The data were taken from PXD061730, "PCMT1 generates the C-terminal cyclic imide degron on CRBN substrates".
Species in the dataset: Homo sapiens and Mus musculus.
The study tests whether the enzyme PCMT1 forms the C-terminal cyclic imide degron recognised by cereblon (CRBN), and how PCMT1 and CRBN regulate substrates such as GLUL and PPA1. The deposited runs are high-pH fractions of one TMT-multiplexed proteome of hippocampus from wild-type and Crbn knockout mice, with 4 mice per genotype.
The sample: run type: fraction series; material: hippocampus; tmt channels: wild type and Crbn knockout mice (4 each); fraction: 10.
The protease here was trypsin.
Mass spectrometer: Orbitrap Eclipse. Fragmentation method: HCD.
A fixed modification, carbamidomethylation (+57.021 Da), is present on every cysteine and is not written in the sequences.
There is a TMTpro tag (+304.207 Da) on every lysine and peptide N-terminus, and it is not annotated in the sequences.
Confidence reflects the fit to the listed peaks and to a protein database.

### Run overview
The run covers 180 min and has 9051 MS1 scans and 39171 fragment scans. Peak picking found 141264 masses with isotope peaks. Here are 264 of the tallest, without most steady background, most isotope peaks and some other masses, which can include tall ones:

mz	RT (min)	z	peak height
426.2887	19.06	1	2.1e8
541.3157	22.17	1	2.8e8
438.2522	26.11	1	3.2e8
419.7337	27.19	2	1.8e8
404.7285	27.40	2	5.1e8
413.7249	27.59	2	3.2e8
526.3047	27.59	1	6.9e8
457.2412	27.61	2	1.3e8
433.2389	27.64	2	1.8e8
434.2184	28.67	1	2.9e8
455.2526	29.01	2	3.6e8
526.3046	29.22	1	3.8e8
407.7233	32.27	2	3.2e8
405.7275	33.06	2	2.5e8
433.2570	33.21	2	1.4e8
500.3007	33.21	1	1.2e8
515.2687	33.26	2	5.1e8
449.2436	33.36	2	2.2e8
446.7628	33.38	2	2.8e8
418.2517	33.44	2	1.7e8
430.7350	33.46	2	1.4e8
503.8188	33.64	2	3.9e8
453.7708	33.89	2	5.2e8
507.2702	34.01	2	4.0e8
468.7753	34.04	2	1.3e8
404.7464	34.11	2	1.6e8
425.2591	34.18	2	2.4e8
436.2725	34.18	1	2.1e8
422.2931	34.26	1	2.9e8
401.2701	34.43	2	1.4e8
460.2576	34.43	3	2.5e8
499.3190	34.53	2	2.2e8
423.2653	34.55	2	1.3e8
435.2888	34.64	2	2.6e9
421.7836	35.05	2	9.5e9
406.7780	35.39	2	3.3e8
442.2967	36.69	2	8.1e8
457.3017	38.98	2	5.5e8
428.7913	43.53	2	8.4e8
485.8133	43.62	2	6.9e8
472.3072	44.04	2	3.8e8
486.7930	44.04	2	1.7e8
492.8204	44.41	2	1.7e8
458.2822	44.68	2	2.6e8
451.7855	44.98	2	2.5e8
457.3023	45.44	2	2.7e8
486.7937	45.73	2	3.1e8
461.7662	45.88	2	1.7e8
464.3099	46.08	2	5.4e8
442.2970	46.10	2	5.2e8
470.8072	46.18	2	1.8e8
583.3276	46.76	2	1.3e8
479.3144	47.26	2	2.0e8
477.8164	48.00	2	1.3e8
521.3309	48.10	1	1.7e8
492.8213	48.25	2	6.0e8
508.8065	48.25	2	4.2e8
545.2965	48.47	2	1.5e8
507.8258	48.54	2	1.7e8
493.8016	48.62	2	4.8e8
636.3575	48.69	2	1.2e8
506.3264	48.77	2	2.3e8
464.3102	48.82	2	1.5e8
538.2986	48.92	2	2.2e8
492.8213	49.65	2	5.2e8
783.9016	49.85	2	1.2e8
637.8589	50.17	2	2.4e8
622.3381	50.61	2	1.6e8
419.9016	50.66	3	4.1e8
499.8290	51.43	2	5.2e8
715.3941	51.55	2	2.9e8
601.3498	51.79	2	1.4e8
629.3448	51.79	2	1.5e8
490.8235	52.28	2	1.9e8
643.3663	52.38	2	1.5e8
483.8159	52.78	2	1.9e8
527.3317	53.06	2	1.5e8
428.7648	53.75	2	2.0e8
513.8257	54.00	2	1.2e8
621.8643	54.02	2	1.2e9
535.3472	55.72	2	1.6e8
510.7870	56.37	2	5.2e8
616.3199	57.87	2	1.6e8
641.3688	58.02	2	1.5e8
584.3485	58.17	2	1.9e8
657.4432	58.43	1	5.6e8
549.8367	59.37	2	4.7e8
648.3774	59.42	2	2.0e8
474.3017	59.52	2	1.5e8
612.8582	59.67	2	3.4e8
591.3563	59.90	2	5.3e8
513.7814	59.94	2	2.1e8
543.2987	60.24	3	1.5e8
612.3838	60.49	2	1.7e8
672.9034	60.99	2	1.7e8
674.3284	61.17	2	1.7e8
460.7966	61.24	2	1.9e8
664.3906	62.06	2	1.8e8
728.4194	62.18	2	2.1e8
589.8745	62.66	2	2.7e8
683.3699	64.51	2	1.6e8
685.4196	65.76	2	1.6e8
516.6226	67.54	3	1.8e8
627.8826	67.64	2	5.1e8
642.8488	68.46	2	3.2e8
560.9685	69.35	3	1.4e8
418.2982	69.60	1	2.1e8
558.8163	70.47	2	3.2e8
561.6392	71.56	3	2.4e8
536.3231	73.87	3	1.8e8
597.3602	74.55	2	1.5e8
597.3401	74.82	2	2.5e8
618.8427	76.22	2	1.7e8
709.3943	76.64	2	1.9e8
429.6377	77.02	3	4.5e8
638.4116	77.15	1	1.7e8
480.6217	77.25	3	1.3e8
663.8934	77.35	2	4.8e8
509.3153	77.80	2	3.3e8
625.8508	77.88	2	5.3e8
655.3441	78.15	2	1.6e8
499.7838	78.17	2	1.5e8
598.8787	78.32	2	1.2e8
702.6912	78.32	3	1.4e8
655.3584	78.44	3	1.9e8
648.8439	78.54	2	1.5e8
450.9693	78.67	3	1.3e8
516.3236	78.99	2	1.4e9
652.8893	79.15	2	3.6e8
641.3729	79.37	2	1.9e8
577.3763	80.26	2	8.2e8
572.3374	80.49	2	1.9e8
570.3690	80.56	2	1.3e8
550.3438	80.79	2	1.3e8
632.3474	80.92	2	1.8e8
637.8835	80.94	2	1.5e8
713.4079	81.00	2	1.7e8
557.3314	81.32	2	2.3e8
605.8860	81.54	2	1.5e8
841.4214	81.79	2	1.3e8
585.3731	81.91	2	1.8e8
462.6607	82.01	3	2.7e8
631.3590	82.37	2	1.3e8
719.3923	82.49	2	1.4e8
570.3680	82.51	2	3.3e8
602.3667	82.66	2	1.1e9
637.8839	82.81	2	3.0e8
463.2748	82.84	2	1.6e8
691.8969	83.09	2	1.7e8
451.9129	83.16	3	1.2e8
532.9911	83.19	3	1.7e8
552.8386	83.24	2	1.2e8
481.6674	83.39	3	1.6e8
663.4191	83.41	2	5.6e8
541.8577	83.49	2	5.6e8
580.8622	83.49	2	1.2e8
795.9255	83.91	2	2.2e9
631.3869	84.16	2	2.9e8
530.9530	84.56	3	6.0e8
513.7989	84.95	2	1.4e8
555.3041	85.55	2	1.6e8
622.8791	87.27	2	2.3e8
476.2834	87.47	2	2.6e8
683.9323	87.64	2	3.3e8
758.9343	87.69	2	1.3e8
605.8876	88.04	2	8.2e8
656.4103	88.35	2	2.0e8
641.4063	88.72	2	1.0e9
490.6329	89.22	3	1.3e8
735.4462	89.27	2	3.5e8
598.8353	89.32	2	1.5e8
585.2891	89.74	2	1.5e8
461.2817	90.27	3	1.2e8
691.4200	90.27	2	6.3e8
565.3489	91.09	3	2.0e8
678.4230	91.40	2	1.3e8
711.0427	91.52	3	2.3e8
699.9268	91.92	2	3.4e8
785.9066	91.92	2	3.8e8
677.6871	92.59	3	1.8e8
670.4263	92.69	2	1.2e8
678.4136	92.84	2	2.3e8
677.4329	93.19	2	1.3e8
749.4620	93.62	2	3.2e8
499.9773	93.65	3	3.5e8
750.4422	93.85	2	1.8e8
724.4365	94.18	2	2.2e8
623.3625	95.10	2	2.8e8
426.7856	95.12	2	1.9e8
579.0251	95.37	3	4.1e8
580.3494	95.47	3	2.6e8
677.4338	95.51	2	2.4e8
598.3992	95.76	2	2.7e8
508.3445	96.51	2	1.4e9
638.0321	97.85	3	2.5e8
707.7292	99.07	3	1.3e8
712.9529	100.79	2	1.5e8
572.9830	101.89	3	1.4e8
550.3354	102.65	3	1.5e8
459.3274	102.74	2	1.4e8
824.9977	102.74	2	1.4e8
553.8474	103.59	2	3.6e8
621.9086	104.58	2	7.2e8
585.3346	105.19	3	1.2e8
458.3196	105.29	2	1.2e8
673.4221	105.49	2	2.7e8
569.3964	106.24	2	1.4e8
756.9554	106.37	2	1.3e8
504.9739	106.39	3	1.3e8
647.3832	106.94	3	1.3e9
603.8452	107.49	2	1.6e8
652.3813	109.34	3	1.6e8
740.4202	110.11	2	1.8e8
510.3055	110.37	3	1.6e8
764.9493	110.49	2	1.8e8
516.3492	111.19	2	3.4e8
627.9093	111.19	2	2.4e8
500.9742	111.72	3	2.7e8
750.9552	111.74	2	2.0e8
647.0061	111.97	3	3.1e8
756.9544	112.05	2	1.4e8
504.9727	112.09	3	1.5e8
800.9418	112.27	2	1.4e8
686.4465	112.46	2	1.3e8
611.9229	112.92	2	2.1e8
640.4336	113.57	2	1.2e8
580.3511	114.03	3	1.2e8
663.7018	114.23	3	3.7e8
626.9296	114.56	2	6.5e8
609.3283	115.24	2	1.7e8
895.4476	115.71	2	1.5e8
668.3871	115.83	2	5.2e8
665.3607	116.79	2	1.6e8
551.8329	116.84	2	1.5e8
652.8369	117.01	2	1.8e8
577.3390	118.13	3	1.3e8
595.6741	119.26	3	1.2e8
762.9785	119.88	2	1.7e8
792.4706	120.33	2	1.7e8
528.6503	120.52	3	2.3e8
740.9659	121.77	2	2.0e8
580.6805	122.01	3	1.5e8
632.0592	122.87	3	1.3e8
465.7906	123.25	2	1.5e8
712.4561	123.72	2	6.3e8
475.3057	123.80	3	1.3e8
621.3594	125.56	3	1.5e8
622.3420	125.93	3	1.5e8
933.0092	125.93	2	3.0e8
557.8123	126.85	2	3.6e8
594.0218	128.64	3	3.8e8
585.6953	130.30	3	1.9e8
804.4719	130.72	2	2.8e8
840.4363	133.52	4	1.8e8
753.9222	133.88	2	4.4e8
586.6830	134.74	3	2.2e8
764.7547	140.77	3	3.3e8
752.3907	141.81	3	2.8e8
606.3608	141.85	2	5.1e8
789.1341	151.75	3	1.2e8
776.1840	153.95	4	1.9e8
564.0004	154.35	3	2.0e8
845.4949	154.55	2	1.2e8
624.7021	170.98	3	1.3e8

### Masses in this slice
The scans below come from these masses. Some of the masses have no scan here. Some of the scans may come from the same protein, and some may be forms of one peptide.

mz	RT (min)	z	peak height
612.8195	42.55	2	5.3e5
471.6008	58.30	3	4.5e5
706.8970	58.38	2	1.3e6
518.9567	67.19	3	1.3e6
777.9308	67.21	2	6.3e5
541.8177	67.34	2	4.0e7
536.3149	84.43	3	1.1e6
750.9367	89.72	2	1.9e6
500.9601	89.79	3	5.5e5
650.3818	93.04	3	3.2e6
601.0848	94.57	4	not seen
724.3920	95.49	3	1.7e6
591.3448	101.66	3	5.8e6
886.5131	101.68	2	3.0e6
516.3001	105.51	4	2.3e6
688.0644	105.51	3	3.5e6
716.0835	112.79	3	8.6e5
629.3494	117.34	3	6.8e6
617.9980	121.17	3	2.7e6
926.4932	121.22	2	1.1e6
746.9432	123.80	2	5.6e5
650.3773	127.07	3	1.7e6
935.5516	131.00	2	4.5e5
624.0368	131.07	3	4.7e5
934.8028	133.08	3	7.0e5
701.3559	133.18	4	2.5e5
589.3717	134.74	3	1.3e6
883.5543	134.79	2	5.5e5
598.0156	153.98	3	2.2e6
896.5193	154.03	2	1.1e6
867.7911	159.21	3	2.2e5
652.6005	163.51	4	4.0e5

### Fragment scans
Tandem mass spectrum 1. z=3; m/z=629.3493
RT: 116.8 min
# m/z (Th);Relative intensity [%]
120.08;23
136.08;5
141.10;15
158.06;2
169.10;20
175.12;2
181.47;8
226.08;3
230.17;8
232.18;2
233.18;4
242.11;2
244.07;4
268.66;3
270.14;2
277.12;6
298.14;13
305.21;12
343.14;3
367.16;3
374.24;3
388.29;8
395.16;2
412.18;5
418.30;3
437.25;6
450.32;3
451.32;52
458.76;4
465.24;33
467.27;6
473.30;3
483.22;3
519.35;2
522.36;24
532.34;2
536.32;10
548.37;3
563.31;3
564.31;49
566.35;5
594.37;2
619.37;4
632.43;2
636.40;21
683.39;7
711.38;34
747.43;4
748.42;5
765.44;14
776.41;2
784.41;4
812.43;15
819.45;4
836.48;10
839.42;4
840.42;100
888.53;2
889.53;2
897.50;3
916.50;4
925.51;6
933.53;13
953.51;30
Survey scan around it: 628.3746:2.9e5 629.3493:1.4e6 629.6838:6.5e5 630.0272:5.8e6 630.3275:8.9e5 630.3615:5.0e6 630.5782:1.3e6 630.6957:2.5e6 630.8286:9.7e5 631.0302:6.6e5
Peak identities: 451.32: y1 +K | 522.36: y2 +A | 636.40: y3 +N | 765.44: y4 +E | 836.48: y5 +A | 933.53: y6 +P | 467.27: y6^2+ | 465.24: b1 +C | 564.31: b2 +V | 711.38: b3 +F | 840.42: b4 +E | 953.51: b5 +L | 619.37: y3-17 | 747.43: y4-18 | 748.42: y4-17 | 819.45: y5-17 | 916.50: y6-17 | 458.76: y6-17^2+ | 437.25: a1 | 536.32: a2 | 683.39: a3 | 812.43: a4 | 925.51: a5 | 141.10: int(PA-28) | 169.10: int(PA) | 277.12: int(FE) | 298.14: int(PAE) | 412.18: int(PAEN) | 483.22: int(PAENA) | 120.08: immonium F | 305.21: cleaved tag
Proposed peptide: CVFELPAENAK (99%)

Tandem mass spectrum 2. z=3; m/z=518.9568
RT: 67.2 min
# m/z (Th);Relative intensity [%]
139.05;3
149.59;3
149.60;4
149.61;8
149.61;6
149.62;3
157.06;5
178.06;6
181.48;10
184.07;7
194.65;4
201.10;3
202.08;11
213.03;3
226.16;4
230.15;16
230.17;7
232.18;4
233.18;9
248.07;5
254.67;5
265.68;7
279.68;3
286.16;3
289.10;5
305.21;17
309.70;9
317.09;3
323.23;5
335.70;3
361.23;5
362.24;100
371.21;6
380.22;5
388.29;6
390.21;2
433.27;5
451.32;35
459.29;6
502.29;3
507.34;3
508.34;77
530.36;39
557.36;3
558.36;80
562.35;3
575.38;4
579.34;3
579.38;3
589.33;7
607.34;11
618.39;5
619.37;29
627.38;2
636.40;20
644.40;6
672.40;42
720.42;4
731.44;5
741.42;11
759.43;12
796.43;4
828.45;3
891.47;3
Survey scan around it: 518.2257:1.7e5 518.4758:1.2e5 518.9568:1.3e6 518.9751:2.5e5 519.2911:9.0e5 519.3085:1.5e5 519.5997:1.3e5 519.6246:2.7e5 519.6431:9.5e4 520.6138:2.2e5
Peak identities: 451.32: y1 +K | 226.16: y1^2+ | 508.34: y2 +G | 254.67: y2^2+ | 636.40: y3 +Q | 796.43: y4 +C | 362.24: b1 +G | 459.29: b2 +P | 558.36: b3 +V | 672.40: b4 +N | 759.43: b5 +S | 618.39: y3-18 | 619.37: y3-17 | 390.21: y4-17^2+ | 741.42: b5-18 | 530.36: a3 | 644.40: a4 | 731.44: a5 | 184.07: int(NS-18) | 202.08: int(NS) | 248.07: int(SC) | 289.10: int(CQ) | 305.21: cleaved tag
Proposed peptide: GPVNSCQGK (99%)

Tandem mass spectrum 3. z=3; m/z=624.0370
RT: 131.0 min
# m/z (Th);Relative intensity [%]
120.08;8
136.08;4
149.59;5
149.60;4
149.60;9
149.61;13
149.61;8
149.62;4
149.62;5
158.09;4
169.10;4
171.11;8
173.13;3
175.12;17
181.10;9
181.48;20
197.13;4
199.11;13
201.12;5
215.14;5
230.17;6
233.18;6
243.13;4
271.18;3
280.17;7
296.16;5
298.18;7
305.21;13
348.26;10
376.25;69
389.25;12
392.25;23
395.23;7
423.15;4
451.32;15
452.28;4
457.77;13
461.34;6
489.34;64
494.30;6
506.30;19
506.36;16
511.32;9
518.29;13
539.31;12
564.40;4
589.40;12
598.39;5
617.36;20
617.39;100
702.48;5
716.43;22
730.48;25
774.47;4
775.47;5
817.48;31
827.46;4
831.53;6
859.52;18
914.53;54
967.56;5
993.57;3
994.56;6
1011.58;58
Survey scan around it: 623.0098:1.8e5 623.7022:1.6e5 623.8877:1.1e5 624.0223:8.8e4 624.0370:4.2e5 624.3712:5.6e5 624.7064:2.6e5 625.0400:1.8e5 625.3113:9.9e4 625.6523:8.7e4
Peak identities: 175.12: y1 +R | 389.25: y3 +TL | 518.29: y4 +E | 617.36: y5 +V | 716.43: y6 +V | 817.48: y7 +T | 914.53: y8 +P | 457.77: y8^2+ | 1011.58: y9 +P | 506.30: y9^2+ | 376.25: b1 +A | 489.34: b2 +L | 617.39: b3 +Q | 730.48: b4 +L | 859.52: b5 +E | 158.09: y1-17 | 271.18: y2-17 | 993.57: y9-18 | 994.56: y9-17 | 348.26: a1 | 461.34: a2 | 589.40: a3 | 702.48: a4 | 831.53: a5 | 171.11: int(PT-28) | 173.13: int(TV-28) | 181.10: int(PT-18) | 197.13: int(TL-18) | 199.11: int(PT) | 201.12: int(TV) | 215.14: int(TL) | 243.13: int(LE) | 280.17: int(PTV-18) | 296.16: int(PPT) | 298.18: int(PTV) | 395.23: int(PPTV) | 494.30: int(PPTVV) | 305.21: cleaved tag
Proposed peptide: ALQLEPPTVVETLR (99%)

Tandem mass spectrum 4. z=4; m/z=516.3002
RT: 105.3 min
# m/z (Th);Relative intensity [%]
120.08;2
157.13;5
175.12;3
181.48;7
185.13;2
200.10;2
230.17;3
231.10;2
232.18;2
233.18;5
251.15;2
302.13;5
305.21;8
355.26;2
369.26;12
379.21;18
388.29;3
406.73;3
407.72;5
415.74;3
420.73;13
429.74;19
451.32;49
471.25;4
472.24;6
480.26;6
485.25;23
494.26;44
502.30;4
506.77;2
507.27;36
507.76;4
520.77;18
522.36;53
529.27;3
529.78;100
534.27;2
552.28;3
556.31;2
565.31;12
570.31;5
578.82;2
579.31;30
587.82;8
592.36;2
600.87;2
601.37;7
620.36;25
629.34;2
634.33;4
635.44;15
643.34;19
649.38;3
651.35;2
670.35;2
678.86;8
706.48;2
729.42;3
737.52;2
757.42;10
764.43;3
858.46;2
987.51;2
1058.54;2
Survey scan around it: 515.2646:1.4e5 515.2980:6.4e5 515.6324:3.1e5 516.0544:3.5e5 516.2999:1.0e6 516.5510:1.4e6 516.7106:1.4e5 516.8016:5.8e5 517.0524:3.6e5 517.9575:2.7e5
Peak identities: 451.32: y1 +K | 522.36: y2 +A | 635.44: y3 +L | 706.48: y4 +A | 507.27: b2 +SD | 620.36: b3 +I | 757.42: b4 +H | 379.21: b4^2+ | 858.46: b5 +T | 429.74: b5^2+ | 987.51: b6 +E | 494.26: b6^2+ | 1058.54: b7 +A | 529.78: b7^2+ | 579.31: b8^2+ +V | 643.34: b9^2+ +Q | 678.86: b10^2+ +A | 420.73: b5-18^2+ | 485.25: b6-18^2+ | 520.77: b7-18^2+ | 570.31: b8-18^2+ | 634.33: b9-18^2+ | 592.36: a3 | 729.42: a4 | 157.13: int(AL-28) | 185.13: int(AL) | 200.10: int(QA) | 231.10: int(TE) | 251.15: int(IH) | 302.13: int(TEA) | 305.21: cleaved tag
Proposed peptide: SDIHTEAVQAALAK (99%)

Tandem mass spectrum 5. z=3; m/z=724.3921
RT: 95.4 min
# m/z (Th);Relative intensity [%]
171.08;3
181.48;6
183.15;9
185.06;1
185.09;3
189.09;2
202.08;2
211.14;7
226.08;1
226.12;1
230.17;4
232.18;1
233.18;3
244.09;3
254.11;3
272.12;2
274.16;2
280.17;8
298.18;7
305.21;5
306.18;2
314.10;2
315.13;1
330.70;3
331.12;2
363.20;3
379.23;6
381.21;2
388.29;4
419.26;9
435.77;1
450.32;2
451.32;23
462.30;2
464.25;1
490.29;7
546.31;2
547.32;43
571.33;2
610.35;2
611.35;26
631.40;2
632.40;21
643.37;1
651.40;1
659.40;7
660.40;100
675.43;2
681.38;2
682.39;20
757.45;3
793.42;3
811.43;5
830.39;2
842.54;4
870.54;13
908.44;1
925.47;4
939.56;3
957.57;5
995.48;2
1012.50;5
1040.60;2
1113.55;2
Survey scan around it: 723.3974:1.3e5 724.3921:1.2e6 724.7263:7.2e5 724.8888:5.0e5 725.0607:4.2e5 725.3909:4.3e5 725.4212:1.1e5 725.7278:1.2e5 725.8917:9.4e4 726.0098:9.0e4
Peak identities: 451.32: y1 +K | 611.35: y2 +C | 306.18: y2^2+ | 682.39: y3 +A | 811.43: y4 +E | 925.47: y5 +N | 1012.50: y6 +S | 1113.55: y7 +T | 419.26: b1 +N | 490.29: b2 +A | 547.32: b3 +G | 660.40: b4 +L | 757.45: b5 +P | 870.54: b6 +L | 957.57: b7 +S | 793.42: y4-18 | 908.44: y5-17 | 995.48: y6-17 | 643.37: b4-17 | 939.56: b7-18 | 1040.60: b8-18 | 462.30: a2 | 632.40: a4 | 842.54: a6 | 171.08: int(ST-18) | 183.15: int(LP-28) | 189.09: int(ST) | 202.08: int(SN) | 211.14: int(LP) | 226.08: int(NE-18) | 244.09: int(NE) | 280.17: int(PLS-18) | 298.18: int(PLS) | 315.13: int(NEA) | 331.12: int(SNE) | 305.21: cleaved tag
Proposed peptide: NAGLPLSTTSNEACK (99%)

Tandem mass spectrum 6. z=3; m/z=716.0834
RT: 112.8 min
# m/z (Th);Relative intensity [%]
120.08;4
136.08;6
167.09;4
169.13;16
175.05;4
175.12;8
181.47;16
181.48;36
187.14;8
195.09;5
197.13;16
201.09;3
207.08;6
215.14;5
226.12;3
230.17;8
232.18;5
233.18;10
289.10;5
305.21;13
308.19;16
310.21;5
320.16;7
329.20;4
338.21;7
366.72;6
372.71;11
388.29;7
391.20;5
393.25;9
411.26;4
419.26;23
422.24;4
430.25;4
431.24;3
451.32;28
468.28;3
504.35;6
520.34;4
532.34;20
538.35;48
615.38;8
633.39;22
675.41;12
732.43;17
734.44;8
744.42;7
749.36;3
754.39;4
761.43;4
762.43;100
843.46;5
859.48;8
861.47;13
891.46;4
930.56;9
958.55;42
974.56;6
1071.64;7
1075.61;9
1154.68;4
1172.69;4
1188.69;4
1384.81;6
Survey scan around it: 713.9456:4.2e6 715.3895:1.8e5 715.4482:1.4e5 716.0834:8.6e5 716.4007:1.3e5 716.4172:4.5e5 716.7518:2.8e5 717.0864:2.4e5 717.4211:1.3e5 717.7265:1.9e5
Peak identities: 451.32: y1 +K | 538.35: y2 +S | 675.41: y3 +H | 338.21: y3^2+ | 732.43: y4 +G | 366.72: y4^2+ | 861.47: y5 +E | 431.24: y5^2+ | 974.56: y6 +L | 1075.61: y7 +T | 1188.69: y8 +I | 1384.81: y10 +PV | 419.26: b1 +N | 532.34: b2 +I | 633.39: b3 +T | 762.43: b4 +E | 859.48: b5 +P | 958.55: b6 +V | 1071.64: b7 +I | 1172.69: b8 +T | 520.34: y2-18 | 329.20: y3-18^2+ | 843.46: y5-18 | 422.24: y5-18^2+ | 615.38: b3-18 | 744.42: b4-18 | 1154.68: b8-18 | 504.35: a2 | 734.44: a4 | 930.56: a6 | 167.09: int(GH-28) | 169.13: int(PV-28) | 187.14: int(IT-28) | 195.09: int(GH) | 197.13: int(PV) | 215.14: int(IT) | 310.21: int(PVI) | 411.26: int(PVIT) | 305.21: cleaved tag
Proposed peptide: NITEPVITLEGHSK (99%)

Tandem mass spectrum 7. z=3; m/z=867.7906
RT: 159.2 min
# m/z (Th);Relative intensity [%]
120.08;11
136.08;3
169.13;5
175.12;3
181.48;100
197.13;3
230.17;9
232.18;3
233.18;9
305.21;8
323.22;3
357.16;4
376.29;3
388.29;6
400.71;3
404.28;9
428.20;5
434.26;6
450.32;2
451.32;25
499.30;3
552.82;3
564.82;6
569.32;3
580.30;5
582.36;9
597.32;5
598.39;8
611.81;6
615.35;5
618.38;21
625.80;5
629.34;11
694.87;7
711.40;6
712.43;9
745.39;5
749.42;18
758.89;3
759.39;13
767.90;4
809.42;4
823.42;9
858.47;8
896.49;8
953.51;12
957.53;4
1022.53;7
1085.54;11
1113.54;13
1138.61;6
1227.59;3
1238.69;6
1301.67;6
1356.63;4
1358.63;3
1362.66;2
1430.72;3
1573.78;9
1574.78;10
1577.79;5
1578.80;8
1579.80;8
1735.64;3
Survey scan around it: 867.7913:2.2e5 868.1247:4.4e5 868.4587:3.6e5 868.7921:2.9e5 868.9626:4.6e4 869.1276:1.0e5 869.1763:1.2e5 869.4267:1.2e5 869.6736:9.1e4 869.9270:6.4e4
Peak identities: 451.32: y1 +K | 598.39: y2 +F | 712.43: y3 +N | 1238.69: y8 | 404.28: b1 +V | 618.38: b3 +VD | 749.42: b4 +M | 896.49: b5 +F | 953.51: b6 +G | 1113.54: b7 +C | 625.80: b8^2+ +H | 376.29: a1 | 1085.54: a7 | 357.16: int(PVC) | 428.20: int(PVCA) | 120.08: immonium F | 305.21: cleaved tag
Proposed peptide: VVDMFGCHLPVCAVNFK (99%)

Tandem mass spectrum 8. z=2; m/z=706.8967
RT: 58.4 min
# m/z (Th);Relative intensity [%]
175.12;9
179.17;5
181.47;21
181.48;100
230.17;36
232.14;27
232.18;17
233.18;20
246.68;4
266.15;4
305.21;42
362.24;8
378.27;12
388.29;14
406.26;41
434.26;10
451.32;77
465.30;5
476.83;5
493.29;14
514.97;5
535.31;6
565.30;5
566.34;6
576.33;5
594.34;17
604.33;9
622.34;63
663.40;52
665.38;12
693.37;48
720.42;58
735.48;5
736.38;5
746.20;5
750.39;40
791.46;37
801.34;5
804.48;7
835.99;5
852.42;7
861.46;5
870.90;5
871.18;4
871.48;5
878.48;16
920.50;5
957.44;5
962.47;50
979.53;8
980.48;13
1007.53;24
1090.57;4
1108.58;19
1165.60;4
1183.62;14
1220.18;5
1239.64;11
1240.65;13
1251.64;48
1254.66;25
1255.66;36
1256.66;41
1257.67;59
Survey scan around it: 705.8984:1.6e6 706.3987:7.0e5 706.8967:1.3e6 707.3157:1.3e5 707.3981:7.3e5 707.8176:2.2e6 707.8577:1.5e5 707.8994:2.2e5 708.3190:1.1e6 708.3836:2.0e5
Peak identities: 451.32: y1 +K | 566.34: y2 +D | 663.40: y3 +P | 720.42: y4 +G | 791.46: y5 +A | 920.50: y6 +E | 1007.53: y7 +S | 406.26: b1 +T | 493.29: b2 +S | 622.34: b3 +E | 693.37: b4 +A | 750.39: b5 +G | 962.47: b7 +PD | 604.33: b3-18 | 378.27: a1 | 465.30: a2 | 594.34: a3 | 665.38: a4 | 305.21: cleaved tag
Proposed peptide: TSEAGPDK (99%)

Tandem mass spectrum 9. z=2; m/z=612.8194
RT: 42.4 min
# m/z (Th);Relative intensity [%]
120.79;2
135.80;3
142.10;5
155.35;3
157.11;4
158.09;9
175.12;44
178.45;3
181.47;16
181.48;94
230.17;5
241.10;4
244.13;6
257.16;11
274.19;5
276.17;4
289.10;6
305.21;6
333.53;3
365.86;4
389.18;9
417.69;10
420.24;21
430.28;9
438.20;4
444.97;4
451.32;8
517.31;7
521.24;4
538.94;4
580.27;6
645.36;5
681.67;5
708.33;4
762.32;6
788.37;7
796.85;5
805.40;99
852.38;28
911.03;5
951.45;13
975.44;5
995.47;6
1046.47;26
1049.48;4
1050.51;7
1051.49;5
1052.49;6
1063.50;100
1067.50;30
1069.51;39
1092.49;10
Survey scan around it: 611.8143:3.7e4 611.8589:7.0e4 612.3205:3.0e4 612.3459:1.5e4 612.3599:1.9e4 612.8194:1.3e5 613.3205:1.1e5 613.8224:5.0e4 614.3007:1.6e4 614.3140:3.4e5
Peak identities: 175.12: y1 +R | 274.19: y2 +V | 430.28: y4 +GV | 517.31: y5 +S | 645.36: y6 +Q | 805.40: y7 +C | 420.24: b1 +D | 580.27: b2 +C | 708.33: b3 +Q | 852.38: b5 +SG | 951.45: b6 +V | 157.11: y1-18 | 158.09: y1-17 | 257.16: y2-17 | 788.37: y7-17 | 244.13: int(SGV) | 305.21: cleaved tag
Proposed peptide: DCQSGVVR (99%)

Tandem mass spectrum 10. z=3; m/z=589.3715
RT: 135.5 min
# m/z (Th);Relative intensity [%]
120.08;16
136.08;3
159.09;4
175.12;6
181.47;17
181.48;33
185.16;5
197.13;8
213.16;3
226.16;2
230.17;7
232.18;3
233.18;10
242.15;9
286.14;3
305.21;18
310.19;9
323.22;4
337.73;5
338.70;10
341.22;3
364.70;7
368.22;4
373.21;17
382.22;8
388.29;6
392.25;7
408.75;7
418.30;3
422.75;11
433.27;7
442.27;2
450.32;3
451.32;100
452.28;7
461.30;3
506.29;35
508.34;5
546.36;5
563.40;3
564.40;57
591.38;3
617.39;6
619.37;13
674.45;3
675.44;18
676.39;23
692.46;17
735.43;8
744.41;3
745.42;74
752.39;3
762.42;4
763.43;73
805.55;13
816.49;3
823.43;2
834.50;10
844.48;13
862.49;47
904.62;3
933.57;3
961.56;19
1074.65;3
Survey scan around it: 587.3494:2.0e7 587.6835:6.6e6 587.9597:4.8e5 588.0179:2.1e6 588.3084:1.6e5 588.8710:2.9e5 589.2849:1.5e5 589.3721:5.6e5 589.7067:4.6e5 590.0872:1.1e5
Peak identities: 451.32: y1 +K | 226.16: y1^2+ | 564.40: y2 +L | 692.46: y3 +Q | 805.55: y4 +L | 904.62: y5 +V | 392.25: b1 +S | 506.29: b2 +N | 619.37: b3 +L | 676.39: b4 +G | 763.43: b5 +S | 862.49: b6 +V | 961.56: b7 +V | 1074.65: b8 +L | 674.45: y3-18 | 675.44: y3-17 | 745.42: b5-18 | 844.48: b6-18 | 591.38: a3 | 735.43: a5 | 834.50: a6 | 933.57: a7 | 185.16: int(VL-28) | 213.16: int(VL) | 242.15: int(LQ) | 341.22: int(VLQ) | 305.21: cleaved tag
Proposed peptide: SNLGSVVLQLK (99%)

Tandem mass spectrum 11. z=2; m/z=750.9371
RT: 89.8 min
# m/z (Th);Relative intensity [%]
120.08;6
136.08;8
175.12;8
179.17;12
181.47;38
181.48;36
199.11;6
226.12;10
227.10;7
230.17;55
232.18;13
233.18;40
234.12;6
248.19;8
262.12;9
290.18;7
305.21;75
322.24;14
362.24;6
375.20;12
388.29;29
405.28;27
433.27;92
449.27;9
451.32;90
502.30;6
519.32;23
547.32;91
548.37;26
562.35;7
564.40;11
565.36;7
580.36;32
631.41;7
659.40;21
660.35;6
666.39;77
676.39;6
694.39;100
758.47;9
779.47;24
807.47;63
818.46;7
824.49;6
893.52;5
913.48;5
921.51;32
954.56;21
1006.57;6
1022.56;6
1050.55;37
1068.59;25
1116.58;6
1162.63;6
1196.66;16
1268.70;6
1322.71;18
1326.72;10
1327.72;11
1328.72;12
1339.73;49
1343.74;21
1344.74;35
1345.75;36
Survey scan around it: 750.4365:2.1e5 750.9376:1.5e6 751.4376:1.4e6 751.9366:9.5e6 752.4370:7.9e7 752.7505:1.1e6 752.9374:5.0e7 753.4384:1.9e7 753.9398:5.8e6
Peak identities: 451.32: y1 +K | 580.36: y2 +E | 954.56: y5 +FIN | 1068.59: y6 +N | 433.27: b1 +Q | 547.32: b2 +N | 694.39: b3 +F | 807.47: b4 +I | 921.51: b5 +N | 1050.55: b6 +E | 562.35: y2-18 | 676.39: y3-18 | 405.28: a1 | 519.32: a2 | 666.39: a3 | 779.47: a4 | 893.52: a5 | 1022.56: a6 | 234.12: int(NF-28) | 262.12: int(NF) | 375.20: int(NFI) | 120.08: immonium F | 305.21: cleaved tag
Proposed peptide: QNFINEK (99%)

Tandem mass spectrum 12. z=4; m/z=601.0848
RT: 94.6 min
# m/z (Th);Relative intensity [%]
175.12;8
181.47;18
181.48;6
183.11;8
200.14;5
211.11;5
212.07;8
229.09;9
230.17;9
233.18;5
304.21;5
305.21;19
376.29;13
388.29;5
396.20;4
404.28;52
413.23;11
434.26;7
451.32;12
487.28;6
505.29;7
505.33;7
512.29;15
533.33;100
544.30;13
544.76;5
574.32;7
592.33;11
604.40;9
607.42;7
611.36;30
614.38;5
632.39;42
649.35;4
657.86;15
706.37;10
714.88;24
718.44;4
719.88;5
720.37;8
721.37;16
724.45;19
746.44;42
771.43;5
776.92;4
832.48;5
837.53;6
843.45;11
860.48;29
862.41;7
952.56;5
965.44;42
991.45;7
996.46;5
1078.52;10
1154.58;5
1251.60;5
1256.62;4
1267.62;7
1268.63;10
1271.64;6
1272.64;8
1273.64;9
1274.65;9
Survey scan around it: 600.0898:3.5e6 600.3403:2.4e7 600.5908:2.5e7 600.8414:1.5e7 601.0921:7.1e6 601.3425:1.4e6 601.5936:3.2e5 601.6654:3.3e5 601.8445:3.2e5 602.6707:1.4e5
Peak identities: 451.32: y1 +K | 607.42: y2 +R | 304.21: y2^2+ | 487.28: y5^2+ +NHD | 544.30: y6^2+ +N | 657.86: y8^2+ +NL | 714.88: y9^2+ +N | 771.43: y10^2+ +L | 404.28: b1 +V | 533.33: b2 +E | 632.39: b3 +V | 746.44: b4 +N | 860.48: b5 +N | 592.33: y7-17^2+ | 649.35: y8-17^2+ | 706.37: y9-17^2+ | 614.38: b3-18 | 843.45: b5-17 | 376.29: a1 | 505.33: a2 | 604.40: a3 | 718.44: a4 | 832.48: a5 | 229.09: int(NN) | 305.21: cleaved tag
Proposed peptide: VEVNNLNNLNNHDRK (99%)

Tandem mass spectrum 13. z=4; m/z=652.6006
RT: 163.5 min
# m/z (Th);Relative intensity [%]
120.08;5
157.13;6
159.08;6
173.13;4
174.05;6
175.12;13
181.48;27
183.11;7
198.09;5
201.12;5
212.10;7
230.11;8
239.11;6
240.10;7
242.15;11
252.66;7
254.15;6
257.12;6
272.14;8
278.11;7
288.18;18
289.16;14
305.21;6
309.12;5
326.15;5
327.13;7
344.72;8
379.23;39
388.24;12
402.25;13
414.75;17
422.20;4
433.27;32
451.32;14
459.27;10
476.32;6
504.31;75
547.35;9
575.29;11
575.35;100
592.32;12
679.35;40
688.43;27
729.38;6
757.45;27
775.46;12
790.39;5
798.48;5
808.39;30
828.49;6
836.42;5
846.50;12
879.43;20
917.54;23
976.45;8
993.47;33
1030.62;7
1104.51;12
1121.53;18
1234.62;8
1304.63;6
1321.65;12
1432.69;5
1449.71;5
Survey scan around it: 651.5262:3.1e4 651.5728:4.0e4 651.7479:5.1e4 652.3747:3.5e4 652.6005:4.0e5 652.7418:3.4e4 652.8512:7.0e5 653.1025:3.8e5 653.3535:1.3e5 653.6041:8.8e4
Peak identities: 175.12: y1 +R | 289.16: y2 +N | 402.25: y3 +I | 592.32: y4 +W[Trp->Kynurenin] | 679.35: y5 +S | 808.39: y6 +E | 879.43: y7 +A | 993.47: y8 +N | 1121.53: y9 +Q | 1234.62: y10 +L | 1321.65: y11 +S | 1449.71: y12 +Q | 433.27: b1 +Q | 504.31: b2 +A | 575.35: b3 +A | 688.43: b4 +L | 775.46: b5 +S | 846.50: b6 +A | 917.54: b7 +A | 1030.62: b8 +L | 272.14: y2-17 | 575.29: y4-17 | 790.39: y6-18 | 976.45: y8-17 | 1104.51: y9-17 | 1304.63: y11-17 | 1432.69: y12-17 | 757.45: b5-18 | 828.49: b6-18 | 476.32: a2 | 547.35: a3 | 159.08: int(SA) | 173.13: int(LS-28) | 183.11: int(LS-18) | 201.12: int(LS) | 212.10: int(SAA-18) | 230.11: int(SAA) | 242.15: int(LQ) | 257.12: int(QQ) | 278.11: int(SW[Trp->Kynurenin]) | 305.21: cleaved tag
Proposed peptide: QAALSAALQQSLQNAESW[Trp->Kynurenin]INR (90%)

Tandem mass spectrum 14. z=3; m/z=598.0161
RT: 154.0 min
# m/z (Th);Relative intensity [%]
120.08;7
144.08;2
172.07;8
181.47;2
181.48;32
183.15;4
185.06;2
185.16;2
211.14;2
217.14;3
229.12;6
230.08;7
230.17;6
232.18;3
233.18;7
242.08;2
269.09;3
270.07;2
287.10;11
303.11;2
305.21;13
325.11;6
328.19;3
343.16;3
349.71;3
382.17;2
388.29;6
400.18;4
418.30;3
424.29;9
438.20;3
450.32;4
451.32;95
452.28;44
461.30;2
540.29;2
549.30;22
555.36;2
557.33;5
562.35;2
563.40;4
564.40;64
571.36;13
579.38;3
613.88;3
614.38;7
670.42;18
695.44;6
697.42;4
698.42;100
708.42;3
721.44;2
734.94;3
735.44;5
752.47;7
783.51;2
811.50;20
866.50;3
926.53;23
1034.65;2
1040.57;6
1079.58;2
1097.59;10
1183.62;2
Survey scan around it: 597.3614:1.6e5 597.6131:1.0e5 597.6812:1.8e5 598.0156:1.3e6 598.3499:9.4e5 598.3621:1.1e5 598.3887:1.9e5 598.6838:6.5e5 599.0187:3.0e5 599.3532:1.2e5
Peak identities: 451.32: y1 +K | 564.40: y2 +L | 695.44: y3 +M | 752.47: y4 +G | 866.50: y5 +N | 452.28: b1 +F | 698.42: b3 +FV | 811.50: b4 +L | 926.53: b5 +D | 1040.57: b6 +N | 1097.59: b7 +G | 735.44: y4-17 | 1079.58: b7-18 | 424.29: a1 | 571.36: a2 | 670.42: a3 | 783.51: a4 | 144.08: int(NG-28) | 172.07: int(NG) | 229.12: int(LD) | 230.08: int(DN) | 287.10: int(DNG) | 303.11: int(NGM) | 328.19: int(VLD) | 343.16: int(LDN) | 400.18: int(LDNG) | 120.08: immonium F | 305.21: cleaved tag
Proposed peptide: FFVLDNGMLK (99%)

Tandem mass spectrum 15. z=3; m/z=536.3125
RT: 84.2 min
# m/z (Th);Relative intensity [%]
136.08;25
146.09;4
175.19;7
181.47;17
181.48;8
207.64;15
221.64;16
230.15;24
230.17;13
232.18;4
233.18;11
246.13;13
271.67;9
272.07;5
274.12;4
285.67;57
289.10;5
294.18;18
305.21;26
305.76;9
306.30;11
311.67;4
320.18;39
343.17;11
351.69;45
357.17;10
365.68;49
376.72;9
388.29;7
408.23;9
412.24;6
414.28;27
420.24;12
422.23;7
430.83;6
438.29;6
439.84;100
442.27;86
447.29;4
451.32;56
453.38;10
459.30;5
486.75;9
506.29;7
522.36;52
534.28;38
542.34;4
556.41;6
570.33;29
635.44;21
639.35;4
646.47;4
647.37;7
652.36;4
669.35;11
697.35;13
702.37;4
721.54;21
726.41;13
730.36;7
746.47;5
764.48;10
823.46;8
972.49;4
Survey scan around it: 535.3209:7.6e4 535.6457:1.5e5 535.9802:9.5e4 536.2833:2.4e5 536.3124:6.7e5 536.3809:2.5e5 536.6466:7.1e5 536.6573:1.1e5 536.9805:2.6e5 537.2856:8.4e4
Peak identities: 451.32: y1 +K | 522.36: y2 +A | 635.44: y3 +L | 764.48: y4 +E | 442.27: b1 +H | 221.64: b1^2+ | 570.33: b2 +Q | 285.67: b2^2+ | 730.36: b3 +C | 365.68: b3^2+ | 422.23: b4^2+ +L | 972.49: b5 +E | 486.75: b5^2+ | 746.47: y4-18 | 357.17: b3-17^2+ | 534.28: b6-18^2+ | 414.28: a1 | 542.34: a2 | 702.37: a3 | 246.13: int(CL-28) | 274.12: int(CL) | 289.10: int(QC) | 305.21: cleaved tag
Proposed peptide: HQCLELAK (99%)

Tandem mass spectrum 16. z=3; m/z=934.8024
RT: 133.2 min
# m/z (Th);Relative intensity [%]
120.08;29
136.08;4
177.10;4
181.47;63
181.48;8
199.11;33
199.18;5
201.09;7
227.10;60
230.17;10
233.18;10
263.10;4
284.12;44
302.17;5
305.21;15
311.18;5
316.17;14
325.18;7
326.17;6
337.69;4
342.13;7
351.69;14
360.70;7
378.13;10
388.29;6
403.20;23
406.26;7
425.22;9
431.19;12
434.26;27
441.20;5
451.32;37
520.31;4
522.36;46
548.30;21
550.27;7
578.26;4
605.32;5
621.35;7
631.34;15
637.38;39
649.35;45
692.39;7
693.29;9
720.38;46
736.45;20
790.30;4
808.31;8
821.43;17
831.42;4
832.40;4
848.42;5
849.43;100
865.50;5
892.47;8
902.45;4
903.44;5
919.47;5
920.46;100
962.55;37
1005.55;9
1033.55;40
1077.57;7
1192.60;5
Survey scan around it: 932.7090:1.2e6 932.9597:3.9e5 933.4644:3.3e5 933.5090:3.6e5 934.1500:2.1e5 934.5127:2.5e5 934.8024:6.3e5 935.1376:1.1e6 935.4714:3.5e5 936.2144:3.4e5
Peak identities: 451.32: y1 +K | 522.36: y2 +A | 637.38: y3 +D | 736.45: y4 +V | 865.50: y5 +E | 962.55: y6 +P | 1077.57: y7 +D | 1192.60: y8 +D | 434.26: b1 +E | 548.30: b2 +N | 649.35: b3 +T | 720.38: b4 +A | 849.43: b5 +E | 920.46: b6 +A | 1033.55: b7 +L | 631.34: b3-18 | 831.42: b5-18 | 832.40: b5-17 | 902.45: b6-18 | 903.44: b6-17 | 406.26: a1 | 520.31: a2 | 621.35: a3 | 692.39: a4 | 821.43: a5 | 892.47: a6 | 1005.55: a7 | 199.11: int(PE-28) | 201.09: int(AE) | 227.10: int(PE) | 263.10: int(FD) | 284.12: int(PEG) | 326.17: int(PEV) | 342.13: int(DPE) | 378.13: int(FDD) | 431.19: int(PEGF) | 441.20: int(DPEV) | 578.26: int(PEGFF) | 693.29: int(PEGFFD) | 120.08: immonium F | 305.21: cleaved tag
Proposed peptide: ENTAEALPEGFFDDPEVDAK (99%)

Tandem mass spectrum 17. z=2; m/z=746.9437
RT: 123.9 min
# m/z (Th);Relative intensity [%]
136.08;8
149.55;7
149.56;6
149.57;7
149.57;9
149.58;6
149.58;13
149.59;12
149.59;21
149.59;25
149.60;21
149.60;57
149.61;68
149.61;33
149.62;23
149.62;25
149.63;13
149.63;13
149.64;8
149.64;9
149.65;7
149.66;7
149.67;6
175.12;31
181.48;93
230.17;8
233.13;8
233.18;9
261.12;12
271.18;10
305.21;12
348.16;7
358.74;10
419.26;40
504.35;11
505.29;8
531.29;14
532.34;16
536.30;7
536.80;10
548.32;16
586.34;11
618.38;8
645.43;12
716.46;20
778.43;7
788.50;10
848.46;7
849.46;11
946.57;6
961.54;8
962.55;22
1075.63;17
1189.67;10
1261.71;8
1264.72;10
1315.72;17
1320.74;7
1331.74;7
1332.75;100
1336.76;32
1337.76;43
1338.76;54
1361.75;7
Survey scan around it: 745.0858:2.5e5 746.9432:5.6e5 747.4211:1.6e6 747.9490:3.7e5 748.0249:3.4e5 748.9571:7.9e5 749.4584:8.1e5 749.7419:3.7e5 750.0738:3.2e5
Peak identities: 175.12: y1 +R | 548.32: y4 +PYI | 848.46: y8 | 961.54: y9 +L | 419.26: b1 +N | 532.34: b2 +I | 645.43: b3 +L | 716.46: b4 +A | 271.18: y2-17 | 531.29: y4-17 | 504.35: a2 | 136.08: immonium Y | 305.21: cleaved tag
Proposed peptide: NILAAASPYIR (99%)

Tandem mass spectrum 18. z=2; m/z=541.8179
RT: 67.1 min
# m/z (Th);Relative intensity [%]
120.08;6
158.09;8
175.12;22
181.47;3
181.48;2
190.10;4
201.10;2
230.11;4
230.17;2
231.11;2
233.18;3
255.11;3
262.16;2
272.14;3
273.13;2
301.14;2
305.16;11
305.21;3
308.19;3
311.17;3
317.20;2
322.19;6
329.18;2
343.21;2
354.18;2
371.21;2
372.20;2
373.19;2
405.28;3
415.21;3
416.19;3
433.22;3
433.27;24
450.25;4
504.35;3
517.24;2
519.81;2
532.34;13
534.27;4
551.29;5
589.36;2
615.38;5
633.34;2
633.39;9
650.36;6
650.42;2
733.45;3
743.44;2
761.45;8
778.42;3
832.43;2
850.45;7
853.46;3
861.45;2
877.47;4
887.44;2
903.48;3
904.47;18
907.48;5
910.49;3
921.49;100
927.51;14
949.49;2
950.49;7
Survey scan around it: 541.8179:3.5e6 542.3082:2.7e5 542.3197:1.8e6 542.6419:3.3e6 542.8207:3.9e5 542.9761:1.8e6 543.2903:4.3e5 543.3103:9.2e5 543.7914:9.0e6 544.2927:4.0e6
Peak identities: 175.12: y1 +R | 322.19: y2 +F | 450.25: y4 +AG | 650.36: y6 +IS | 433.27: b1 +Q | 633.39: b3 +IS | 761.45: b5 +AG | 158.09: y1-17 | 305.16: y2-17 | 433.22: y4-17 | 633.34: y6-17 | 615.38: b3-18 | 743.44: b5-18 | 405.28: a1 | 733.45: a5 | 329.18: int(ISAG) | 120.08: immonium F | 305.21: cleaved tag
Proposed peptide: QISAGFR (35%) / other (65%)

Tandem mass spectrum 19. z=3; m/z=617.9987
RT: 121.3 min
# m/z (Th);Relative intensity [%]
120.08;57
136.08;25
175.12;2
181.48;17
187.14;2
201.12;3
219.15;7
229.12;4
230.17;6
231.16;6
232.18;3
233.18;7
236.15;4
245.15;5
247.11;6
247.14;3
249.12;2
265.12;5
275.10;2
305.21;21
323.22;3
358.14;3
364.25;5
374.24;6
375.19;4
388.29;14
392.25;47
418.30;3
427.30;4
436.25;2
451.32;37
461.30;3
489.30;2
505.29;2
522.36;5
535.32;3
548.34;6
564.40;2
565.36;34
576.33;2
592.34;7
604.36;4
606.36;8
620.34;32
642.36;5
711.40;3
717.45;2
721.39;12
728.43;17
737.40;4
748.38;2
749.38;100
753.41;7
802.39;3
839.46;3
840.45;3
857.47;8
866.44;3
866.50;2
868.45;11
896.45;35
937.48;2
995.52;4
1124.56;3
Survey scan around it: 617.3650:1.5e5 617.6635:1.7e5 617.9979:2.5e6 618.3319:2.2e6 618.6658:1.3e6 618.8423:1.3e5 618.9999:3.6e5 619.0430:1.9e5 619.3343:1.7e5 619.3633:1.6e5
Peak identities: 451.32: y1 +K | 565.36: y2 +N | 728.43: y3 +Y | 857.47: y4 +E | 392.25: b1 +S | 489.30: b2 +P | 620.34: b3 +M | 749.38: b4 +E | 896.45: b5 +F | 995.52: b6 +V | 1124.56: b7 +E | 548.34: y2-17 | 711.40: y3-17 | 839.46: y4-18 | 364.25: a1 | 461.30: a2 | 592.34: a3 | 721.39: a4 | 868.45: a5 | 201.12: int(VE-28) | 219.15: int(FV-28) | 229.12: int(VE) | 247.14: int(FV) | 358.14: int(PME) | 120.08: immonium F | 136.08: immonium Y | 305.21: cleaved tag
Proposed peptide: SPMEFVEYNK (99%)

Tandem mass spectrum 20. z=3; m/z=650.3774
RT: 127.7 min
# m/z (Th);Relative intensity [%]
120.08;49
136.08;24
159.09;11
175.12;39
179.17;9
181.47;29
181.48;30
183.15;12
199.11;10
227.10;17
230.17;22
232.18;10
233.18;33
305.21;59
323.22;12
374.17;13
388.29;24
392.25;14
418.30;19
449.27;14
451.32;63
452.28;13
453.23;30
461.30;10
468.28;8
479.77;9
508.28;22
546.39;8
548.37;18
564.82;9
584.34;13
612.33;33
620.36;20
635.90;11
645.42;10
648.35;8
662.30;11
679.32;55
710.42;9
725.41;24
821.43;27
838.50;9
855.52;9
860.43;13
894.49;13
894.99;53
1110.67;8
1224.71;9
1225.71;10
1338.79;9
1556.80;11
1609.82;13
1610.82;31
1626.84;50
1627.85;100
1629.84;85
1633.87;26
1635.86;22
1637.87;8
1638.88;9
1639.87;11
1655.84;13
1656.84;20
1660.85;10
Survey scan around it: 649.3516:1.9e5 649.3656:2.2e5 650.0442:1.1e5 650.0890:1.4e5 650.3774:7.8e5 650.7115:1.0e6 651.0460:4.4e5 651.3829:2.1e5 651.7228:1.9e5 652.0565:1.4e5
Peak identities: 175.12: y1 +R | 453.23: y3 +FM | 679.32: y5 +PE | 1224.71: y7 +LK | 392.25: b1 +S | 449.27: b2 +G | 612.33: b3 +Y | 725.41: b4 +L | 838.50: b5 +L | 635.90: b6^2+ +K | 662.30: y5-17 | 584.34: a3 | 374.17: int(PEF) | 120.08: immonium F | 136.08: immonium Y | 305.21: cleaved tag | 1225.71: y7 13C
Proposed peptide: SGYLLKPEFMR (99%)

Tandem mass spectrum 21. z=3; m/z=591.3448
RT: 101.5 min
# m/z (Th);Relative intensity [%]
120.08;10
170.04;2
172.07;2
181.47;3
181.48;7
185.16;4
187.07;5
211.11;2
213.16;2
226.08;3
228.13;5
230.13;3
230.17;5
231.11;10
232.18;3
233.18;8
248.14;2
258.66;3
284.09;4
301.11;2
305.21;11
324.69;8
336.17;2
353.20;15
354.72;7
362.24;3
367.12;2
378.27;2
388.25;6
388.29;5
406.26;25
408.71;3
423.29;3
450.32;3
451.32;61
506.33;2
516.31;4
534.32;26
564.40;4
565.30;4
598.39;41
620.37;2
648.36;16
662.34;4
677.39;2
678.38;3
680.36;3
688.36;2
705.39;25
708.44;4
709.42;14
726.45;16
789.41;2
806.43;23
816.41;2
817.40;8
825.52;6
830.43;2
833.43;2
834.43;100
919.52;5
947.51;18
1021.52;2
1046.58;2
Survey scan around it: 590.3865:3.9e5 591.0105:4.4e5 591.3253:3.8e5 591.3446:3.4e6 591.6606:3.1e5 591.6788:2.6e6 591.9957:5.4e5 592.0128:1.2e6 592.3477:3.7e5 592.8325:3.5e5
Peak identities: 451.32: y1 +K | 598.39: y2 +F | 726.45: y3 +Q | 825.52: y4 +V | 406.26: b1 +T | 534.32: b2 +Q | 648.36: b3 +N | 705.39: b4 +G | 834.43: b5 +E | 947.51: b6 +I | 1046.58: b7 +V | 708.44: y3-18 | 709.42: y3-17 | 516.31: b2-18 | 688.36: b4-17 | 816.41: b5-18 | 817.40: b5-17 | 378.27: a1 | 506.33: a2 | 620.37: a3 | 677.39: a4 | 806.43: a5 | 919.52: a6 | 172.07: int(NG) | 185.16: int(IV-28) | 187.07: int(GE) | 213.16: int(IV) | 228.13: int(VQ) | 301.11: int(NGE) | 120.08: immonium F | 305.21: cleaved tag
Proposed peptide: TQNGEIVQFK (99%)

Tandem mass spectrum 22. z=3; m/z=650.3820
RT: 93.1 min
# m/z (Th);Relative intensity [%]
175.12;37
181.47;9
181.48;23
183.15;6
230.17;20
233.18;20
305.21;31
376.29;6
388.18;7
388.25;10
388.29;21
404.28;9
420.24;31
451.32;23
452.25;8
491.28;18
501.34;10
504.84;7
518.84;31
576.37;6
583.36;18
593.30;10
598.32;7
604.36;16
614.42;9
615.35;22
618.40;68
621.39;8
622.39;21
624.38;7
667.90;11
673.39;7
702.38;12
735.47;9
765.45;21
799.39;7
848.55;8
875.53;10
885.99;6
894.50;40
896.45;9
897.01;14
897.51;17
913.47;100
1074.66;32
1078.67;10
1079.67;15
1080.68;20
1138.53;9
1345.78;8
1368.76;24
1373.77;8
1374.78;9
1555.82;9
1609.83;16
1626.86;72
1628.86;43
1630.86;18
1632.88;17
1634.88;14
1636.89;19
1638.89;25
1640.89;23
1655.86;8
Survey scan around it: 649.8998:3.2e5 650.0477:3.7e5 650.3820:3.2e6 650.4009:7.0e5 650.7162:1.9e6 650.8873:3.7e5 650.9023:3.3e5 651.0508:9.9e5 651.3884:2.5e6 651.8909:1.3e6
Peak identities: 175.12: y1 +R | 615.35: y5 | 702.38: y6 +S | 913.47: y8 +PN | 1345.78: y9 +K | 673.39: y9^2+ | 765.45: y11^2+ +AL | 420.24: b1 +D | 491.28: b2 +A | 604.36: b3 +L | 518.84: b4^2+ +K | 624.38: b6^2+ +PN | 667.90: b7^2+ +S | 388.18: y3-17 | 598.32: y5-17 | 799.39: y7-17 | 896.45: y8-17 | 576.37: a3 | 305.21: cleaved tag
Proposed peptide: DALKPNSPLTER (99%)

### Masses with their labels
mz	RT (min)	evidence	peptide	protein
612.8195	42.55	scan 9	DCQSGVVR	Alg1
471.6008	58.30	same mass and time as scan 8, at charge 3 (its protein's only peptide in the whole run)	TSEAGPDK	Chlsn (rests on one peptide)
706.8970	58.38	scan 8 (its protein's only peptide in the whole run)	TSEAGPDK	Chlsn (rests on one peptide)
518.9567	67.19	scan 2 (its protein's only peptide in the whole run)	GPVNSCQGK	Smchd1 (rests on one peptide)
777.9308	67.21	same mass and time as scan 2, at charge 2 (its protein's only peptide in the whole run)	GPVNSCQGK	Smchd1 (rests on one peptide)
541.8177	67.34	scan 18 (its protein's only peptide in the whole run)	QISAGFR (only a guess)	Uncharacterized protein (Q8C3D3), if the peptide is right (rests on one peptide)
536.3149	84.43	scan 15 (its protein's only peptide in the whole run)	HQCLELAK	Nup107 (rests on one peptide)
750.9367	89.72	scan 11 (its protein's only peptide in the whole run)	QNFINEK	Bmpr2 (rests on one peptide)
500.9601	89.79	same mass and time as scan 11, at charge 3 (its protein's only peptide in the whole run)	QNFINEK	Bmpr2 (rests on one peptide)
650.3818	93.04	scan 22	DALKPNSPLTER	Ttc38
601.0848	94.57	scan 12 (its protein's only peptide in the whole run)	VEVNNLNNLNNHDRK	Eif4ebp2 (rests on one peptide)
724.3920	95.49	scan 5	NAGLPLSTTSNEACK	Ttc38
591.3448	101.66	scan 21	TQNGEIVQFK	Dip2b
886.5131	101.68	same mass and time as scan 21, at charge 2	TQNGEIVQFK	Dip2b
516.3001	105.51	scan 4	SDIHTEAVQAALAK	Dip2b
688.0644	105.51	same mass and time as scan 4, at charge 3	SDIHTEAVQAALAK	Dip2b
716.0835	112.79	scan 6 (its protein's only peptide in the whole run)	NITEPVITLEGHSK	Coro6 (rests on one peptide)
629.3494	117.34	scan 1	CVFELPAENAK	Vapb
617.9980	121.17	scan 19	SPMEFVEYNK	Plcb3
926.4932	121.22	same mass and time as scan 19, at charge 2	SPMEFVEYNK	Plcb3
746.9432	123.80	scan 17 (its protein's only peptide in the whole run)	NILAAASPYIR	Gan (rests on one peptide)
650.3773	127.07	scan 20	SGYLLKPEFMR	Plcb3
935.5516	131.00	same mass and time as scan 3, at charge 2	ALQLEPPTVVETLR	Plcb3
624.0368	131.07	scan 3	ALQLEPPTVVETLR	Plcb3
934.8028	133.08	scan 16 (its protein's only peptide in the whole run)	ENTAEALPEGFFDDPEVDAK	Znf830 (rests on one peptide)
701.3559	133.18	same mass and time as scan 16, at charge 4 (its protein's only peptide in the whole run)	ENTAEALPEGFFDDPEVDAK	Znf830 (rests on one peptide)
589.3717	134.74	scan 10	SNLGSVVLQLK	Dhx15
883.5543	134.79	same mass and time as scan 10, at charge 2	SNLGSVVLQLK	Dhx15
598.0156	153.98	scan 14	FFVLDNGMLK	Osbpl6
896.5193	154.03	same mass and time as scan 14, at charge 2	FFVLDNGMLK	Osbpl6
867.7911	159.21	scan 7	VVDMFGCHLPVCAVNFK	Alg1
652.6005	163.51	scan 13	QAALSAALQQSLQNAESW[Trp->Kynurenin]INR	Dip2b

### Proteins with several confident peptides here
- Scans 3, 19 and 20: 3 peptides of 1-phosphatidylinositol 4,5-bisphosphate phosphodiesterase beta-3 (Plcb3, P51432). These scans cover residues 10-23, 633-642 and 697-707 of its 1234 residues.
- Scans 4, 13 and 21: 3 peptides of Disco-interacting protein 2 homolog B (Dip2b, Q3UH60). These scans cover residues 99-112, 156-176 and 469-478 of its 1574 residues.
- Scans 5 and 22: 2 peptides of Tetratricopeptide repeat protein 38 (Ttc38, A3KMP2). These scans cover residues 11-25 and 442-453 of its 465 residues.
- Scans 7 and 9: 2 peptides of Chitobiosyldiphosphodolichol beta-mannosyltransferase (Alg1, Q921Q3). These scans cover residues 264-271 and 379-395 of its 482 residues.